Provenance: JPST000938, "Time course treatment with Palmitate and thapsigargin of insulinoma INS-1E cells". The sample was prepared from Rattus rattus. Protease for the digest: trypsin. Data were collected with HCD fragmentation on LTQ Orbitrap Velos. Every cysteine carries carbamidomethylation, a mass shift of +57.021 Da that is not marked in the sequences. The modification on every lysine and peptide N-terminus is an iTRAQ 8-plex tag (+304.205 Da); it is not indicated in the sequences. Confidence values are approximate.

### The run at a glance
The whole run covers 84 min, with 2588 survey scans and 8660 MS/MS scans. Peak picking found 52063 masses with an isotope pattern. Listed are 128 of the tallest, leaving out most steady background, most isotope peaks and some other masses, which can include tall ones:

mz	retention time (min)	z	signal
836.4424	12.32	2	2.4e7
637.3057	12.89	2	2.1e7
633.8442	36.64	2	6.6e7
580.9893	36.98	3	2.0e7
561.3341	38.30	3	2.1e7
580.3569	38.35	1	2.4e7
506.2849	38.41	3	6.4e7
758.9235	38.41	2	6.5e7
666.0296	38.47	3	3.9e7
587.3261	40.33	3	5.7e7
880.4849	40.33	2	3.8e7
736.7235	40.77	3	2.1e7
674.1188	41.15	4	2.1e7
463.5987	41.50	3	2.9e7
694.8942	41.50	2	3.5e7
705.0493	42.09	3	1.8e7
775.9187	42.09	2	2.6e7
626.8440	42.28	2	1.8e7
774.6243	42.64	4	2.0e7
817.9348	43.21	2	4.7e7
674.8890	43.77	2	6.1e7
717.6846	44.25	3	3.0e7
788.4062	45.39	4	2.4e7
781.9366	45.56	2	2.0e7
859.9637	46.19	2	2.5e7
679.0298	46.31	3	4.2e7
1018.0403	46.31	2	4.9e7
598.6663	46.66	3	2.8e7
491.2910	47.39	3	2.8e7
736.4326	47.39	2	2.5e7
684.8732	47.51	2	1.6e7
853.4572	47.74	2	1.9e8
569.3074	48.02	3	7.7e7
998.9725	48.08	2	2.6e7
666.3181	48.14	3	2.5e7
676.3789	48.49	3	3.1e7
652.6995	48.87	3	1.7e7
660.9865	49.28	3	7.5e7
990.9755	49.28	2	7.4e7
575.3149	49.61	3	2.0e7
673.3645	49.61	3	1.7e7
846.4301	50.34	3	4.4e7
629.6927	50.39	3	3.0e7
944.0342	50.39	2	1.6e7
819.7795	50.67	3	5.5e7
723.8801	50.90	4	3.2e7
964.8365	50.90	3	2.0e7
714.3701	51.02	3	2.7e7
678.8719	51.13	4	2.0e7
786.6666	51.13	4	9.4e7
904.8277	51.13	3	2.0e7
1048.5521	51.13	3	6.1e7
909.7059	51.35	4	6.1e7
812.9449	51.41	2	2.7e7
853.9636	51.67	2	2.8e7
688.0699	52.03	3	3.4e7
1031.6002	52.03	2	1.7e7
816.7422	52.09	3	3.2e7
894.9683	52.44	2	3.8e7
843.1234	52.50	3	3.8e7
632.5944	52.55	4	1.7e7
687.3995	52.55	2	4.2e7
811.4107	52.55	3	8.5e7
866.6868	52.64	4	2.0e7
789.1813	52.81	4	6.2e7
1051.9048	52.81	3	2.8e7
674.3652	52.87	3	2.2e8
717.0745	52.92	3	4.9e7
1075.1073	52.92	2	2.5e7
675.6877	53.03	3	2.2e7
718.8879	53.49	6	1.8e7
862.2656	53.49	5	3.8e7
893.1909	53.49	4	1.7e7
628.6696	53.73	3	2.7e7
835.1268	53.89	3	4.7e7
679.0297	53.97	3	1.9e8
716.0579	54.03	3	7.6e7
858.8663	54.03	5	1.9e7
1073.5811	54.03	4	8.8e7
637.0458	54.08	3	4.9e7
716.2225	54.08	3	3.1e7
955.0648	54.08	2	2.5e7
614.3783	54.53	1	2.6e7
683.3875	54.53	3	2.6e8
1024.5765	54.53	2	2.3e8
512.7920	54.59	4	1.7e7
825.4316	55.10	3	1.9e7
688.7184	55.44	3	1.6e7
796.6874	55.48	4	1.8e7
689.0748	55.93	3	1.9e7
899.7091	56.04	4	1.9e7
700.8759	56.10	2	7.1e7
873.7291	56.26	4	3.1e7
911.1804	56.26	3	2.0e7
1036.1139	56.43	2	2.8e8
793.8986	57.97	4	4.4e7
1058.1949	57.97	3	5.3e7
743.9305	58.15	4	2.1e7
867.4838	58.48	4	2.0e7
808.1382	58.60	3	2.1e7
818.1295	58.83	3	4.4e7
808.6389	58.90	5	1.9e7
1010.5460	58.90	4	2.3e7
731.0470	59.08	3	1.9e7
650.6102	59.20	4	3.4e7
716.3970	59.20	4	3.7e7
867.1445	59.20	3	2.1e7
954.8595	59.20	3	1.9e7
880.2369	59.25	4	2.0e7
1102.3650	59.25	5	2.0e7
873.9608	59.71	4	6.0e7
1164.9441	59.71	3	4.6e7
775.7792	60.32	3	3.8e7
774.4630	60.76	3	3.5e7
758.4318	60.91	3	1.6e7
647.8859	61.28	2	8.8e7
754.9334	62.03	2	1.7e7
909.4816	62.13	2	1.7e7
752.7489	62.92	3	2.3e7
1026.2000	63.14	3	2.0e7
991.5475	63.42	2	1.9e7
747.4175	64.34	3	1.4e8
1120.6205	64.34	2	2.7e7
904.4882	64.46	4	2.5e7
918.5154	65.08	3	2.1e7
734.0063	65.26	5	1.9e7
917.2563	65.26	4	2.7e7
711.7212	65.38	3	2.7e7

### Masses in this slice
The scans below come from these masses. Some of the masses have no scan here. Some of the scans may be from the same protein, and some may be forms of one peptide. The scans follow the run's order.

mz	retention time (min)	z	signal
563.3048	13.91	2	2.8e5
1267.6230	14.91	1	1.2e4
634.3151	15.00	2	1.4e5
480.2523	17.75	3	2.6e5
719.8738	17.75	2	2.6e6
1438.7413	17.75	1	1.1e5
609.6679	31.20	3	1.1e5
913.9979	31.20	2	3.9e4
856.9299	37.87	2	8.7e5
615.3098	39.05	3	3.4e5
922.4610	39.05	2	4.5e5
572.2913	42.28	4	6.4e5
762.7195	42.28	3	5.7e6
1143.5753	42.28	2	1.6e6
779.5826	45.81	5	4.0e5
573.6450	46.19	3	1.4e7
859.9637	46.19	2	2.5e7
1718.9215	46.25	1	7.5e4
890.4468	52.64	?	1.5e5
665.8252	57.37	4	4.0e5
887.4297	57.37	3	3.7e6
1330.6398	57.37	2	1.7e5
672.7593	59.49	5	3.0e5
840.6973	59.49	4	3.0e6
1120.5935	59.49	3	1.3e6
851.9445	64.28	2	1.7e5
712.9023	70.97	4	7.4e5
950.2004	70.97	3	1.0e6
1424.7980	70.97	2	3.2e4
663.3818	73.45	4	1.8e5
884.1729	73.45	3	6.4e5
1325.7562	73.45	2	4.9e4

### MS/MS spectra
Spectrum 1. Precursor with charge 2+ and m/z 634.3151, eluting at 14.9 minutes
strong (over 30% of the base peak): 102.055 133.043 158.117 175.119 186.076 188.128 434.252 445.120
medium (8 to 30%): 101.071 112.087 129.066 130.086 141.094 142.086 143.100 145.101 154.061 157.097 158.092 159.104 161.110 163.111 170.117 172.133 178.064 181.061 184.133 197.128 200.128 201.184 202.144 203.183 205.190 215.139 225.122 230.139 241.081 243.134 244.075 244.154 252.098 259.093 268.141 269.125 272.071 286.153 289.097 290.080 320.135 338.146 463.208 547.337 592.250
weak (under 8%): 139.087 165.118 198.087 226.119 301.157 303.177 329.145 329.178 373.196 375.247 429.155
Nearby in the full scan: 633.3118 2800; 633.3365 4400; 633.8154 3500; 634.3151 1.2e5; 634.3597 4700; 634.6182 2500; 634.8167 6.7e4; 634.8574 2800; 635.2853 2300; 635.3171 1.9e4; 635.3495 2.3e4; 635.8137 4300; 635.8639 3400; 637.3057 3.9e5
Assignments:
y1 175.119
y2 303.177
y3 463.208
y4 592.250
b1 434.252
b2 547.337
y1-NH3 158.092
y2-NH3 286.153
Q immonium 101.071
E immonium 102.055
R-NH3 immonium 112.087
C(cam) immonium 133.043
Peptide: ELEECQR
Est. probability: 95%
Source protein: E3 ubiquitin-protein ligase CHIP (Stub1, A6HD62, Rattus norvegicus)

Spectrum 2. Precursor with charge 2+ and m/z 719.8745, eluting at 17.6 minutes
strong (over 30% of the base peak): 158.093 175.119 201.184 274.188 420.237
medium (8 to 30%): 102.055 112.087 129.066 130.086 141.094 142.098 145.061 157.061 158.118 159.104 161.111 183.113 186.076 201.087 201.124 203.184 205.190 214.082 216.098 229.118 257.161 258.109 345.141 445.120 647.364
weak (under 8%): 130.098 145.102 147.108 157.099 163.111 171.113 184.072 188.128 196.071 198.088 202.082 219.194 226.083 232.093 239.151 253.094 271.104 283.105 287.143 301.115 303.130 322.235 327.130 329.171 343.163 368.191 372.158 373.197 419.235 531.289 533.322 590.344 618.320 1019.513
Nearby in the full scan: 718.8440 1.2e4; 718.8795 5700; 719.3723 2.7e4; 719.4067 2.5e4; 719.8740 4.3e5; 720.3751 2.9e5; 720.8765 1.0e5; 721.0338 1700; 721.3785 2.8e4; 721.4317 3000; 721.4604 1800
Assignments:
y1 175.119
y2 274.188
y5 531.289
y6 618.320
y11 1019.513
b1 420.237
b2 533.322
b3 590.344
b4 647.364
y1-NH3 158.093
y2-NH3 257.161
int GA 129.066
int GS 145.061
int LG 171.113
int GGS-H2O 184.072
int SGA-H2O 198.088
int AE 201.087
int EV-CO 201.124
int GGS 202.082
int GSS-H2O 214.082
int SGA 216.098
int EV 229.118
int GSS 232.093
int GAE 258.109
int SSGA 303.130
int SGAE 345.141
E immonium 102.055
R-NH3 immonium 112.087
Peptide: DLGGSSSGAEVR
Est. probability: 99%
Source protein: LIM domain 7 (Lmo7, A0ABK0LP56, Rattus norvegicus)

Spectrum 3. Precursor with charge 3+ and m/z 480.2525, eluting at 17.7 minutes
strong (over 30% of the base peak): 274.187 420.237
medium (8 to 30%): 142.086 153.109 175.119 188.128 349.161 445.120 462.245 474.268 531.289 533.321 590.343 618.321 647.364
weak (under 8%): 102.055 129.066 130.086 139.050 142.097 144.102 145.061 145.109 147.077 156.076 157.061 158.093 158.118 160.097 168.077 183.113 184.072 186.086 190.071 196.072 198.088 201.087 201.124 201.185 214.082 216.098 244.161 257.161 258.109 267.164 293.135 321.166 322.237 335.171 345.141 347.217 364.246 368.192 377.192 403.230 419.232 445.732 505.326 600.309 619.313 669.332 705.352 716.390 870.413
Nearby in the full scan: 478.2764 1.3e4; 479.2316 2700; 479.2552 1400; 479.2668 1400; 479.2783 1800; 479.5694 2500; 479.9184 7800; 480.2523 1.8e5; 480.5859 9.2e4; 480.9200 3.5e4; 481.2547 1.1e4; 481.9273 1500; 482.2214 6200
The same neutral mass as scan 2, at another charge and at about the same time. Recurring here: scan 2's b1, b2, b3, b4, y1, y2, y5 and y6.
Assignments:
y1 175.119
y2 274.187
y3 403.230
y4 474.268
y5 531.289
y6 618.321
y7 705.352
b1 420.237
b2 533.321
b3 590.343
b4 647.364
y1-NH3 158.093
y2-NH3 257.161
y6-H2O 600.309
b5-H2O 716.390
a2 505.326
int GA 129.066
int GS 145.061
int SGA-H2O 198.088
int AE 201.087
int SGA 216.098
int GAE 258.109
int SGAE 345.141
E immonium 102.055
Peptide: DLGGSSSGAEVR
Est. probability: 99%
Source protein: LIM domain 7 (Lmo7, A0ABK0LP56, Rattus norvegicus)

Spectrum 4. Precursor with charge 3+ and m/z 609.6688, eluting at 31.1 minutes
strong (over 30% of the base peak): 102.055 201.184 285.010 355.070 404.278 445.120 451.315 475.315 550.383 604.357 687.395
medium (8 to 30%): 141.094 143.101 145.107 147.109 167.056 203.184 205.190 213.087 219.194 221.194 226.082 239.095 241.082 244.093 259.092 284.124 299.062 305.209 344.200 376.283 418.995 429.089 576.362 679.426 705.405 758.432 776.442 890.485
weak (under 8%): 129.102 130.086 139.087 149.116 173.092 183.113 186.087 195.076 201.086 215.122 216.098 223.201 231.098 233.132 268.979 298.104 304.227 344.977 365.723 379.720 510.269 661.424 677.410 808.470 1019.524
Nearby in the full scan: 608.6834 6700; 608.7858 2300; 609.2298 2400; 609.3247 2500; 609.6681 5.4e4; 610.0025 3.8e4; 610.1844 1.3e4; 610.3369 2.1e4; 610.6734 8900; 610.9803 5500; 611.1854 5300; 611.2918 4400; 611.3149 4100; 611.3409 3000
Assignments:
y1 451.315
y2 550.383
y3 679.426
y4 808.470
b1 404.278
b2 475.315
b3 604.357
b4 705.405
b5 776.442
b6 890.485
b7 1019.524
y3-H2O 661.424
b4-H2O 687.395
b5-H2O 758.432
a1 376.283
a3 576.362
a4 677.410
int TA 173.092
int AN 186.087
int AE 201.086
int ET-H2O 213.087
int NE-CO 216.098
int NE-H2O 226.082
int ET 231.098
int EE-H2O 241.082
int NE 244.093
int EE 259.092
E immonium 102.055
tag ion 305.209
Peptide: VAETANEEEVK
Est. probability: 99%
Source protein: ATP-binding cassette sub-family E member 1 (Abce1, A6IYH8, Rattus norvegicus)

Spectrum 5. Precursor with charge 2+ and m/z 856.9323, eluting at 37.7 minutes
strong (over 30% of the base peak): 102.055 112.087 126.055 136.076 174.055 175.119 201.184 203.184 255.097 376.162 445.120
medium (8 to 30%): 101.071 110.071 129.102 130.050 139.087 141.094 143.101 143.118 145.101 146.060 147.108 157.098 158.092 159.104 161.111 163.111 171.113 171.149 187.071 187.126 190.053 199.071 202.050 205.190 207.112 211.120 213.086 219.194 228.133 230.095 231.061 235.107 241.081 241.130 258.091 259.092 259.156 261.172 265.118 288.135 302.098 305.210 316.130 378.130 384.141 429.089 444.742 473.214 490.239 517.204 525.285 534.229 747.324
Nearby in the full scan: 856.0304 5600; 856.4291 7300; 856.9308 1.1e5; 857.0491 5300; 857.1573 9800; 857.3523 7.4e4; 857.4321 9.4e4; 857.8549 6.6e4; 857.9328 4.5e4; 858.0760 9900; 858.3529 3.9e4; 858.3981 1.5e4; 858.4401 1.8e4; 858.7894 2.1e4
Assignments: no assignments
Peptide: no peptide assigned

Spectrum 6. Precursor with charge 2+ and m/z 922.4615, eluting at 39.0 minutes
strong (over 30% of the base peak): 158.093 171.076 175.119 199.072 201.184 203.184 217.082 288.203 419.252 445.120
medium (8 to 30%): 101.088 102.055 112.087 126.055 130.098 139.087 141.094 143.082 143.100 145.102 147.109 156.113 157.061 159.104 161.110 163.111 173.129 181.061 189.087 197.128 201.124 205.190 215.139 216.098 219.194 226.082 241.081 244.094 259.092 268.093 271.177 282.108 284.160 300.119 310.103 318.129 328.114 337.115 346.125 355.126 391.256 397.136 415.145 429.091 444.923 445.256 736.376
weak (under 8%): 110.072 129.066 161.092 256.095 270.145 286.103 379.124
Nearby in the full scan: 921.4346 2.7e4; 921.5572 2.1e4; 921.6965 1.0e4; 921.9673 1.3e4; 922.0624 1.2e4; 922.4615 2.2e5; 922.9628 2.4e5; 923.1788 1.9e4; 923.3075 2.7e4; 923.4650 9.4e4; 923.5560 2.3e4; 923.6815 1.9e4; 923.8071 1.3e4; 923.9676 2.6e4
Assignments:
y1 175.119
y2 288.203
b1 419.252
b4 736.376
y1-NH3 158.093
y2-NH3 271.177
a1 391.256
int TSE-H2O 300.119
int TSE 318.129
int SEE-H2O 328.114
int SEE 346.125
E immonium 102.055
R-NH3 immonium 112.087
Peptide: NTSEESSSLTSELR
Est. probability: 90%
Source protein: Bromodomain adjacent to zinc finger domain protein 2B (Baz2b, A0A0G2K175, Rattus norvegicus)

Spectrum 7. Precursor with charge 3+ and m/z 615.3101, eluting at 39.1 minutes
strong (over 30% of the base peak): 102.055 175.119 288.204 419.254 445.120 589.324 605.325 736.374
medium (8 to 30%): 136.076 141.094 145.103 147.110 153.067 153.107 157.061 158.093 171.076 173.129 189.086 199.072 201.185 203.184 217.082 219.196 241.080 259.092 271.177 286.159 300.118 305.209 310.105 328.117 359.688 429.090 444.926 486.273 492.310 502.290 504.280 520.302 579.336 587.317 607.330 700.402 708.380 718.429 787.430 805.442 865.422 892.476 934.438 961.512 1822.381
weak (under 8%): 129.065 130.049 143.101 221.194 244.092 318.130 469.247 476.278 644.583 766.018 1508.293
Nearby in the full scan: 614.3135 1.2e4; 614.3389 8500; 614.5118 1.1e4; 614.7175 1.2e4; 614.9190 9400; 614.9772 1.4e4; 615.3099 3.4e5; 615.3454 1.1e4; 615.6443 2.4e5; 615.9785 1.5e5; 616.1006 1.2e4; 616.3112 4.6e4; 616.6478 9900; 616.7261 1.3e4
Same neutral mass as scan 6, at another charge and at about the same time. The peaks in common include that scan's b1, b4, y1 and y2.
Assignments:
y1 175.119
y2 288.204
y4 504.280
y5 605.325
y7 805.442
y8 892.476
b1 419.254
b2 520.302
b3 607.330
b4 736.374
b5 865.422
y1-NH3 158.093
y2-NH3 271.177
y4-H2O 486.273
y5-H2O 587.317
y6-H2O 700.402
y7-H2O 787.430
y9-H2O 961.512
b2-H2O 502.290
b3-H2O 589.324
b6-H2O 934.438
a2 492.310
a3 579.336
a4 708.380
int TS-H2O 171.076
int TS 189.086
int SE-H2O 199.072
int SE 217.082
int EE-H2O 241.080
int EE 259.092
int TSE-H2O 300.118
int TSE 318.130
E immonium 102.055
tag ion 305.209
Peptide: NTSEESSSLTSELR
Est. probability: 99%
Source protein: Bromodomain adjacent to zinc finger domain protein 2B (Baz2b, A0A0G2K175, Rattus norvegicus)

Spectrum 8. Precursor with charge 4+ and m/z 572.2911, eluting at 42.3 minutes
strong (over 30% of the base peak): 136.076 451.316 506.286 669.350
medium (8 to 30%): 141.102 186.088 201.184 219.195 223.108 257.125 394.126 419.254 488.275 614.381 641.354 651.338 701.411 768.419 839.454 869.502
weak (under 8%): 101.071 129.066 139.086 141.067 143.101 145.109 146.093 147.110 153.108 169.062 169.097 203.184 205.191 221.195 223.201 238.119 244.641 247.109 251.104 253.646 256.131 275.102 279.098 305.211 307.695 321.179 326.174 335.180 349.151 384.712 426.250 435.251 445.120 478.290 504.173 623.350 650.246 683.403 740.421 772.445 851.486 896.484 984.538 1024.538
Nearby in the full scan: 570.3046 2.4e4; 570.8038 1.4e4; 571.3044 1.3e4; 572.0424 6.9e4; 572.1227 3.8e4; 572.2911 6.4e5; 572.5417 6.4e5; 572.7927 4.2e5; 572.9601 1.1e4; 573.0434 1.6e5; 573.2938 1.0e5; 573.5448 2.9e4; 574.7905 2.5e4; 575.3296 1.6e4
Assignments:
y1 451.316
y2 614.381
y2++ 307.695
y3 701.411
y4 772.445
y5 869.502
y5++ 435.251
y6 984.538
b1 419.254
b2 506.286
b3 669.350
b4 768.419
b5 839.454
b6 896.484
b7 1024.538
y3-H2O 683.403
y5-H2O 851.486
y5-H2O++ 426.250
b2-H2O 488.275
b3-H2O 651.338
a2 478.290
a3 641.354
a4 740.421
int AG 129.066
int PA-CO 141.102
int PA 169.097
int GQ 186.088
int SY-CO 223.108
int PAS-H2O 238.119
int SY 251.104
int PAS 256.131
int AGQ 257.125
int YD 279.098
int GQY 349.151
int YDD 394.126
Q immonium 101.071
Y immonium 136.076
tag ion 305.211
Peptide: NSYVAGQYDDPASYK
Est. probability: 99%
Source protein: Glucose-6-phosphate 1-dehydrogenase (G6pdx, P05370, Rattus norvegicus)

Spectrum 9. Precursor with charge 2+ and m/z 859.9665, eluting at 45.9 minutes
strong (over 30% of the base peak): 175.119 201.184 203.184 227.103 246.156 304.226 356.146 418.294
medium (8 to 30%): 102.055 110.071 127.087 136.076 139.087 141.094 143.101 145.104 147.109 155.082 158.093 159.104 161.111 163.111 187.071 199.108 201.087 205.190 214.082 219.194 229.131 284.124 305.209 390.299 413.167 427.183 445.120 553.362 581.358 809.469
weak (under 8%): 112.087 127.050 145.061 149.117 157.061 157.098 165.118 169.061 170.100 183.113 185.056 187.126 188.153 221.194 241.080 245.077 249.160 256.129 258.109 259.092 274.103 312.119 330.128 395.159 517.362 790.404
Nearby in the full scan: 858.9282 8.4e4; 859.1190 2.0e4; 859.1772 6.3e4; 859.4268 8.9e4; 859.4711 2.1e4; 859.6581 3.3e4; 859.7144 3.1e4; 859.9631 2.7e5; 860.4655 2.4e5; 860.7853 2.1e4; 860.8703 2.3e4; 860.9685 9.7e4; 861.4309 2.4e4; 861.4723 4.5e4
Assignments:
y1 175.119
y2 246.156
y8 790.404
b1 418.294
b2 517.362
y1-NH3 158.093
y2-NH3 229.131
a1 390.299
int GEA 258.109
int SGE 274.103
int GPE 284.124
int EEA-H2O 312.119
int EEA 330.128
int PEE 356.146
int GPEE 413.167
int PEEA 427.183
E immonium 102.055
R-NH3 immonium 112.087
tag ion 305.209
Peptide: LVGPEEALSSGEAR
Est. probability: 90%
Source protein: Multifunctional procollagen lysine hydroxylase and glycosyltransferase LH3 (Plod3, Q5U367, Rattus norvegicus)

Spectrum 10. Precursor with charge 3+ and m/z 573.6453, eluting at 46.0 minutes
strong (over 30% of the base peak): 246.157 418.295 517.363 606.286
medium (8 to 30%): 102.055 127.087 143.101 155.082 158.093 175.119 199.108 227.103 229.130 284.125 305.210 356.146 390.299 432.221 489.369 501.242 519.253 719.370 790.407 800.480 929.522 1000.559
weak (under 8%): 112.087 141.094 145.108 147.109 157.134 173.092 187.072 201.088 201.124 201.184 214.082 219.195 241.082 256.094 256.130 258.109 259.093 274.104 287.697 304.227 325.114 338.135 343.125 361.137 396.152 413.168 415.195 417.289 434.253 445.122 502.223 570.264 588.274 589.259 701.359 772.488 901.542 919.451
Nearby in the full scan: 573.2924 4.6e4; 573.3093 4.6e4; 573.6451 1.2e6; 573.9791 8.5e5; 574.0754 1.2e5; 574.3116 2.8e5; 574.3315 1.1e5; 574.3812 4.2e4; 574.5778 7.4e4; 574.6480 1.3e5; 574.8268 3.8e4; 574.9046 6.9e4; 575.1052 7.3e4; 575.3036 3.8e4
The same neutral mass as scan 9, at another charge and at about the same time. The peaks in common include scan 9's b1, b2, y1, y2 and y8.
Assignments:
y1 175.119
y2 246.157
y4 432.221
y5 519.253
y6 606.286
y7 719.370
y8 790.407
y9 919.451
b1 418.295
b2 517.363
b5 800.480
b6 929.522
b7 1000.559
y1-NH3 158.093
y2-NH3 229.130
y4-NH3 415.195
y5-H2O 501.242
y5-NH3 502.223
y6-H2O 588.274
y6-NH3 589.259
y7-H2O 701.359
a1 390.299
a2 489.369
a5 772.488
a6 901.542
int GP-CO 127.087
int GP 155.082
int EA-CO 173.092
int GE 187.072
int PE-CO 199.108
int EA 201.088
int LS 201.124
int PE 227.103
int EE-H2O 241.082
int SGE-H2O 256.094
int GEA 258.109
int EE 259.093
int SGE 274.104
int GPE 284.125
int PEE-H2O 338.135
int PEE 356.146
int SSGE 361.137
int GPEE 413.168
E immonium 102.055
R-NH3 immonium 112.087
tag ion 305.210
Peptide: LVGPEEALSSGEAR
Est. probability: 99%
Source protein: Multifunctional procollagen lysine hydroxylase and glycosyltransferase LH3 (Plod3, Q5U367, Rattus norvegicus)

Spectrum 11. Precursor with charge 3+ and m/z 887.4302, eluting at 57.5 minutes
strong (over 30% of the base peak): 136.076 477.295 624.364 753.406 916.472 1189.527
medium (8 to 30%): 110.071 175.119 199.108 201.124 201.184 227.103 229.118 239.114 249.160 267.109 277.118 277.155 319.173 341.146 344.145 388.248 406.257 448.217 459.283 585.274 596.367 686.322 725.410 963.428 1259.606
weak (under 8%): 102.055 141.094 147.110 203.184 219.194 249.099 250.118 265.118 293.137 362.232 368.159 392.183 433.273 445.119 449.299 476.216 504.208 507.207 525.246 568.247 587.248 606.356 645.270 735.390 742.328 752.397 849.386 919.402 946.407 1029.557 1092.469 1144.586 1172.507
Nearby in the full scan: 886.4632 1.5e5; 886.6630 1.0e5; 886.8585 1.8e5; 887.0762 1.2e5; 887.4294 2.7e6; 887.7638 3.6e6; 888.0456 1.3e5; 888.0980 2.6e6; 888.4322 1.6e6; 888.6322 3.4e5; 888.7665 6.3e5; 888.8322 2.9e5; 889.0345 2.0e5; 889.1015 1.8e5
Assignments:
y1 175.119
y3 319.173
y4 448.217
y5 585.274
y5++ 293.137
y6 686.322
y7 849.386
y8 963.428
y9 1092.469
y10 1189.527
b1 406.257
b2 477.295
b3 624.364
b4 753.406
b5 916.472
b6 1029.557
b7 1144.586
b8 1259.606
y5-NH3 568.247
y8-NH3 946.407
y10-NH3 1172.507
b2-H2O 459.283
b3-H2O 606.356
b4-H2O 735.390
a2 449.299
a3 596.367
a4 725.410
int PE-CO 199.108
int LD-CO 201.124
int PE 227.103
int LD 229.118
int TH 239.114
int HE-H2O 249.099
int YL-CO 249.160
int YT 265.118
int HE 267.109
int FE 277.118
int YL 277.155
int PEN 341.146
int LDD 344.145
int THE 368.159
int YLD 392.183
int PENY 504.208
int YLDD 507.207
E immonium 102.055
H immonium 110.071
Y immonium 136.076
Peptide: TAFEYLDDIVPENYTHEGSR
Est. probability: 99%
Source protein: DNA-binding protein SMUBP-2 (Ighmbp2, Q9EQN5, Rattus norvegicus)

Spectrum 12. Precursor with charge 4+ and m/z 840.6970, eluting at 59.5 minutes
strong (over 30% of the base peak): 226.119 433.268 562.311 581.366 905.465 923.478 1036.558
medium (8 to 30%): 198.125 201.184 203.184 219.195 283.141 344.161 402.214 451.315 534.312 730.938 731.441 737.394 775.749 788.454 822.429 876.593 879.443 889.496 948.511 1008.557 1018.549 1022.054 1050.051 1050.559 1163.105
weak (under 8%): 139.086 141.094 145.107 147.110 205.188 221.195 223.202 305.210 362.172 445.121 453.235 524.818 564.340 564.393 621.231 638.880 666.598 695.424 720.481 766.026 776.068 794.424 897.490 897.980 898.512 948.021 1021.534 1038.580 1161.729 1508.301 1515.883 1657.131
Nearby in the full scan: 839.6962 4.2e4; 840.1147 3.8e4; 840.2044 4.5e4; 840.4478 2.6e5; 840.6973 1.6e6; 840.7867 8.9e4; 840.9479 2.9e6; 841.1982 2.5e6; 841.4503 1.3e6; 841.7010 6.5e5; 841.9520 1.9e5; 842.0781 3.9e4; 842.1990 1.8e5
Assignments:
y1 451.315
y2 564.393
y4 720.481
y5 876.593
y7++ 524.818
y8 1161.729
y8++ 581.366
y9++ 638.880
y10++ 695.424
y11++ 730.938
y12++ 788.454
y13++ 897.490
y14++ 948.021
y15++ 1021.534
y16++ 1050.051
b1 433.268
b2 562.311
b4 822.429
b5 923.478
b6 1036.558
b5-H2O 905.465
b6-H2O 1018.549
a2 534.312
a4 794.424
a6 1008.557
int PQ-CO 198.125
int PQ 226.119
int PQG 283.141
int PYT-H2O 344.161
int PYT 362.172
tag ion 305.210
y11++ iso1 731.441
y13++ iso1 897.980
y16++ iso1 1050.559
Peptide: QEPYTLPQGFTW(diox)DALDLGDRGVLK
Est. probability: 90%
Source protein: Glycylpeptide N-tetradecanoyltransferase 1 (Nmt1, Q8K1Q0, Rattus norvegicus)

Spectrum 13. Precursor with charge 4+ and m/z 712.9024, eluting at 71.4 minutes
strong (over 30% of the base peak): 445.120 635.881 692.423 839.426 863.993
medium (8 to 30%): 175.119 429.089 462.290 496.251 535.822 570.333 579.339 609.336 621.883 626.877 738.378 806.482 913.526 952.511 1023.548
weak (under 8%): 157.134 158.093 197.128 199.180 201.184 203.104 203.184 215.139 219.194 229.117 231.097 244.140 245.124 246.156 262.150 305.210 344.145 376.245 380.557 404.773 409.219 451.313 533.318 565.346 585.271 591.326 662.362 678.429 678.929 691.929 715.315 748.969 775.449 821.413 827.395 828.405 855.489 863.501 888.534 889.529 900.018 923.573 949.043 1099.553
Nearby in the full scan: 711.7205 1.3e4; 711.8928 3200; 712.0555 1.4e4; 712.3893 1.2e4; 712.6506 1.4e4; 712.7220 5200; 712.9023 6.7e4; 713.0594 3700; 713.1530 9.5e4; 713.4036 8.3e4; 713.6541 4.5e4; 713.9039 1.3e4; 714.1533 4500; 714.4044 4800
Assignments:
y1 175.119
y2 262.150
y3 409.219
y4 496.251
y5 609.336
y6 738.378
y7 839.426
y8 952.511
y9 1023.548
b1 376.245
b2++ 404.773
b3 923.573
b3++ 462.290
b4++ 535.822
b5++ 579.339
b6++ 635.881
b7++ 692.423
b8++ 748.969
b9++ 806.482
b10++ 863.993
b11++ 913.526
b12++ 949.043
y1-NH3 158.093
y2-H2O 244.140
y2-NH3 245.124
y5-H2O 591.326
y7-H2O 821.413
b5-H2O++ 570.333
b6-H2O++ 626.877
b10-NH3++ 855.489
int IT-H2O 197.128
int TE-CO 203.104
int IT 215.139
int LD 229.117
int TE 231.097
int LDD 344.145
tag ion 305.210
Peptide: AKDFSLILDDVAITELSFSR
Est. probability: 99%
Source protein: Prohibitin-2 (Phb2, Q5XIH7, Rattus norvegicus)

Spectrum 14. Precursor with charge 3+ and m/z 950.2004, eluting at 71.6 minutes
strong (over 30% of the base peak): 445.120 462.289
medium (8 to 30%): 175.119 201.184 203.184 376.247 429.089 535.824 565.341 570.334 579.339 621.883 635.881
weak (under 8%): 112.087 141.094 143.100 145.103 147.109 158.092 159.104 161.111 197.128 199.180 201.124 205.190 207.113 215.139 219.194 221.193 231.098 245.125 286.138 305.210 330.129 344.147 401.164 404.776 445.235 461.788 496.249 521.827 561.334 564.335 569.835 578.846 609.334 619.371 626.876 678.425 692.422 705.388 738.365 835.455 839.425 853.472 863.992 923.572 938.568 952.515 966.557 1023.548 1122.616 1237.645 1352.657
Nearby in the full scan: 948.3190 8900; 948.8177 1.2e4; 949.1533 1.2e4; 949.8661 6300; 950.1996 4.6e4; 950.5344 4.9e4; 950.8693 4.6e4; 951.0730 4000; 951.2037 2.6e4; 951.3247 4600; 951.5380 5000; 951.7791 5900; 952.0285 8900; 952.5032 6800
Same neutral mass as scan 13, at another charge and at about the same time. Shared peaks include scan 13's b10++, y1, y4, y5, y6, y7, y8 and y9.
Assignments:
y1 175.119
y4 496.249
y5 609.334
y6 738.365
y7 839.425
y8 952.515
y9 1023.548
y10 1122.616
y11 1237.645
y12 1352.657
b1 376.247
b2++ 404.776
b3 923.572
b3++ 462.289
b4++ 535.824
b5++ 579.339
b6++ 635.881
b7++ 692.422
b10++ 863.992
y1-NH3 158.092
y2-NH3 245.125
b5-H2O++ 570.334
b6-H2O++ 626.876
int IT-H2O 197.128
int SL 201.124
int IT 215.139
int TE 231.098
int DVA 286.138
int DDV 330.129
int LDD 344.147
int DDVA 401.164
R-NH3 immonium 112.087
tag ion 305.210
Peptide: AKDFSLILDDVAITELSFSR
Est. probability: 99%
Source protein: Prohibitin-2 (Phb2, Q5XIH7, Rattus norvegicus)

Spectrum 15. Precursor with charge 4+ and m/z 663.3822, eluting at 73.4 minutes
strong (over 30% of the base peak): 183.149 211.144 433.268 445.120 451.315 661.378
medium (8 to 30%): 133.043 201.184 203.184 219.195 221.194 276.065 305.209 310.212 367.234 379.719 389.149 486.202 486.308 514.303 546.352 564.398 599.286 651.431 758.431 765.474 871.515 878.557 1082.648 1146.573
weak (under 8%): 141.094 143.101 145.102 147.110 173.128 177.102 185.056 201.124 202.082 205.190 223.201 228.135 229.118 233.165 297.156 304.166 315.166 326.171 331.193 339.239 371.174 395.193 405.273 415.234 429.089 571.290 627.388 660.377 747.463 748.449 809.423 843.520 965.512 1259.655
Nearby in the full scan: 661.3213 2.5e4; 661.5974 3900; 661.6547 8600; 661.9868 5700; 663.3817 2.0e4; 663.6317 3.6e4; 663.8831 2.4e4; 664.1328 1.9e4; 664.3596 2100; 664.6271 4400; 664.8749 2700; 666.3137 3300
Assignments:
y1 451.315
y2 564.398
y3 651.431
y4 765.474
y5 878.557
y7 1082.648
b1 433.268
b2 546.352
b3 661.378
b4 758.431
b5 871.515
b7 1146.573
b8 1259.655
y4-H2O 747.463
y4-NH3 748.449
a1 405.273
a5 843.520
int SL-CO 173.128
int PL-CO 183.149
int SL 201.124
int NS 202.082
int PL 211.144
int IN 228.135
int LD 229.118
int CD 276.065
int INS-H2O 297.156
int VGF 304.166
int PLV 310.212
int INS 315.166
int LDP 326.171
int PLVG 367.234
int PLC 371.174
int LCD 389.149
int DPLC 486.202
int PLVGF 514.303
int PLCDI 599.286
int PLVGFI 627.388
C(cam) immonium 133.043
tag ion 305.209
Peptide: QLDPLCDIPLVGFINSLK
Est. probability: 99%
Source protein: U3 small nucleolar RNA-interacting protein 2 (Rrp9, F7EPW8, Rattus norvegicus)

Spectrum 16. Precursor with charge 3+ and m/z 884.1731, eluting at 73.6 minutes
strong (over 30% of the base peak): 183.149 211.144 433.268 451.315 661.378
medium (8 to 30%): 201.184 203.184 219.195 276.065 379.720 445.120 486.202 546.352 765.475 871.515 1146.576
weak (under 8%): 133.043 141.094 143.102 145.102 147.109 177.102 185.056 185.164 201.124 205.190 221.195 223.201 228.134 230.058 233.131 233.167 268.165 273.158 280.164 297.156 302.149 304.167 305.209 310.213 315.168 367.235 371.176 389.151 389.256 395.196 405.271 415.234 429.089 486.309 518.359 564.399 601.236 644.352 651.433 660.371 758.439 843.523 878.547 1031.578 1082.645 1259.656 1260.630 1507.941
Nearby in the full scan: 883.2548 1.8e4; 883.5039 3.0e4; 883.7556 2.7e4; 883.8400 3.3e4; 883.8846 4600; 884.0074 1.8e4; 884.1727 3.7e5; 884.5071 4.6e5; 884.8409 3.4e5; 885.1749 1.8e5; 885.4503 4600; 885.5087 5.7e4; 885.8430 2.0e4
Same neutral mass as scan 15, at another charge and at about the same time. Recurring here: that scan's b7, b8, y1, y2, y3, y4, y5 and y7.
Assignments:
y1 451.315
y2 564.399
y3 651.433
y4 765.475
y5 878.547
y7 1082.645
b1 433.268
b2 546.352
b3 661.378
b4 758.439
b5 871.515
b7 1146.576
b8 1259.656
b3-NH3 644.352
a1 405.271
a2 518.359
a5 843.523
int PL-CO 183.149
int SL 201.124
int PL 211.144
int IN 228.134
int CD 276.065
int INS-H2O 297.156
int VGF 304.167
int PLV 310.213
int INS 315.168
int PLVG 367.235
int PLC 371.176
int LCD 389.151
int DPLC 486.202
C(cam) immonium 133.043
tag ion 305.209
Peptide: QLDPLCDIPLVGFINSLK
Est. probability: 99%
Source protein: U3 small nucleolar RNA-interacting protein 2 (Rrp9, F7EPW8, Rattus norvegicus)

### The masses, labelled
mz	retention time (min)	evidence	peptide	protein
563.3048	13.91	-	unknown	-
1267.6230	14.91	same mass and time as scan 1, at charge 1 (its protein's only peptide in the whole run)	ELEECQR	Stub1 (rests on one peptide)
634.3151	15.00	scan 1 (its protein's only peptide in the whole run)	ELEECQR	Stub1 (rests on one peptide)
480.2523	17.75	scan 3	DLGGSSSGAEVR	Lmo7
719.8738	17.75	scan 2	DLGGSSSGAEVR	Lmo7
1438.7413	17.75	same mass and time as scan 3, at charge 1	DLGGSSSGAEVR	Lmo7
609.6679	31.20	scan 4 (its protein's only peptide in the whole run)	VAETANEEEVK	Abce1 (rests on one peptide)
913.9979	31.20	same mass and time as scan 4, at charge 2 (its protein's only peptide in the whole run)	VAETANEEEVK	Abce1 (rests on one peptide)
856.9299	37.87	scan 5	unknown	-
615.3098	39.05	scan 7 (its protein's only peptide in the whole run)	NTSEESSSLTSELR	Baz2b (rests on one peptide)
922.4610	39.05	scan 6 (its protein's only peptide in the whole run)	NTSEESSSLTSELR	Baz2b (rests on one peptide)
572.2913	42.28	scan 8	NSYVAGQYDDPASYK	G6pdx
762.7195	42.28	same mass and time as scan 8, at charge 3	NSYVAGQYDDPASYK	G6pdx
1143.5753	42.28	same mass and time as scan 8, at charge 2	NSYVAGQYDDPASYK	G6pdx
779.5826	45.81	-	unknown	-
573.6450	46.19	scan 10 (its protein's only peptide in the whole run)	LVGPEEALSSGEAR	Plod3 (rests on one peptide)
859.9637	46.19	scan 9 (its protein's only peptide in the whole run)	LVGPEEALSSGEAR	Plod3 (rests on one peptide)
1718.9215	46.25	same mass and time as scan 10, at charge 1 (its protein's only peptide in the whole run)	LVGPEEALSSGEAR	Plod3 (rests on one peptide)
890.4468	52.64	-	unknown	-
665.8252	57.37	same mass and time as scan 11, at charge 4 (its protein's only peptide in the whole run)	TAFEYLDDIVPENYTHEGSR	Ighmbp2 (rests on one peptide)
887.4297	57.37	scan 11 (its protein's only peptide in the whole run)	TAFEYLDDIVPENYTHEGSR	Ighmbp2 (rests on one peptide)
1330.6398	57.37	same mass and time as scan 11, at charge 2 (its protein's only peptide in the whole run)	TAFEYLDDIVPENYTHEGSR	Ighmbp2 (rests on one peptide)
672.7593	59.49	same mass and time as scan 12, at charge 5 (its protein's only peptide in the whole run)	QEPYTLPQGFTW(diox)DALDLGDRGVLK	Nmt1 (rests on one peptide)
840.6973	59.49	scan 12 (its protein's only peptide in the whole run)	QEPYTLPQGFTW(diox)DALDLGDRGVLK	Nmt1 (rests on one peptide)
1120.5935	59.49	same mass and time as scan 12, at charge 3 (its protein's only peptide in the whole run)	QEPYTLPQGFTW(diox)DALDLGDRGVLK	Nmt1 (rests on one peptide)
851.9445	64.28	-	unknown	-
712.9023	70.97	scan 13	AKDFSLILDDVAITELSFSR	Phb2
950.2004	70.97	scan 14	AKDFSLILDDVAITELSFSR	Phb2
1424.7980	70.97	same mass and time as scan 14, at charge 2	AKDFSLILDDVAITELSFSR	Phb2
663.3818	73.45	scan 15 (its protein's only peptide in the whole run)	QLDPLCDIPLVGFINSLK	Rrp9 (rests on one peptide)
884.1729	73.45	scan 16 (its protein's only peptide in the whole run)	QLDPLCDIPLVGFINSLK	Rrp9 (rests on one peptide)
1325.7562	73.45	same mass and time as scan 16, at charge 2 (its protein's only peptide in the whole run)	QLDPLCDIPLVGFINSLK	Rrp9 (rests on one peptide)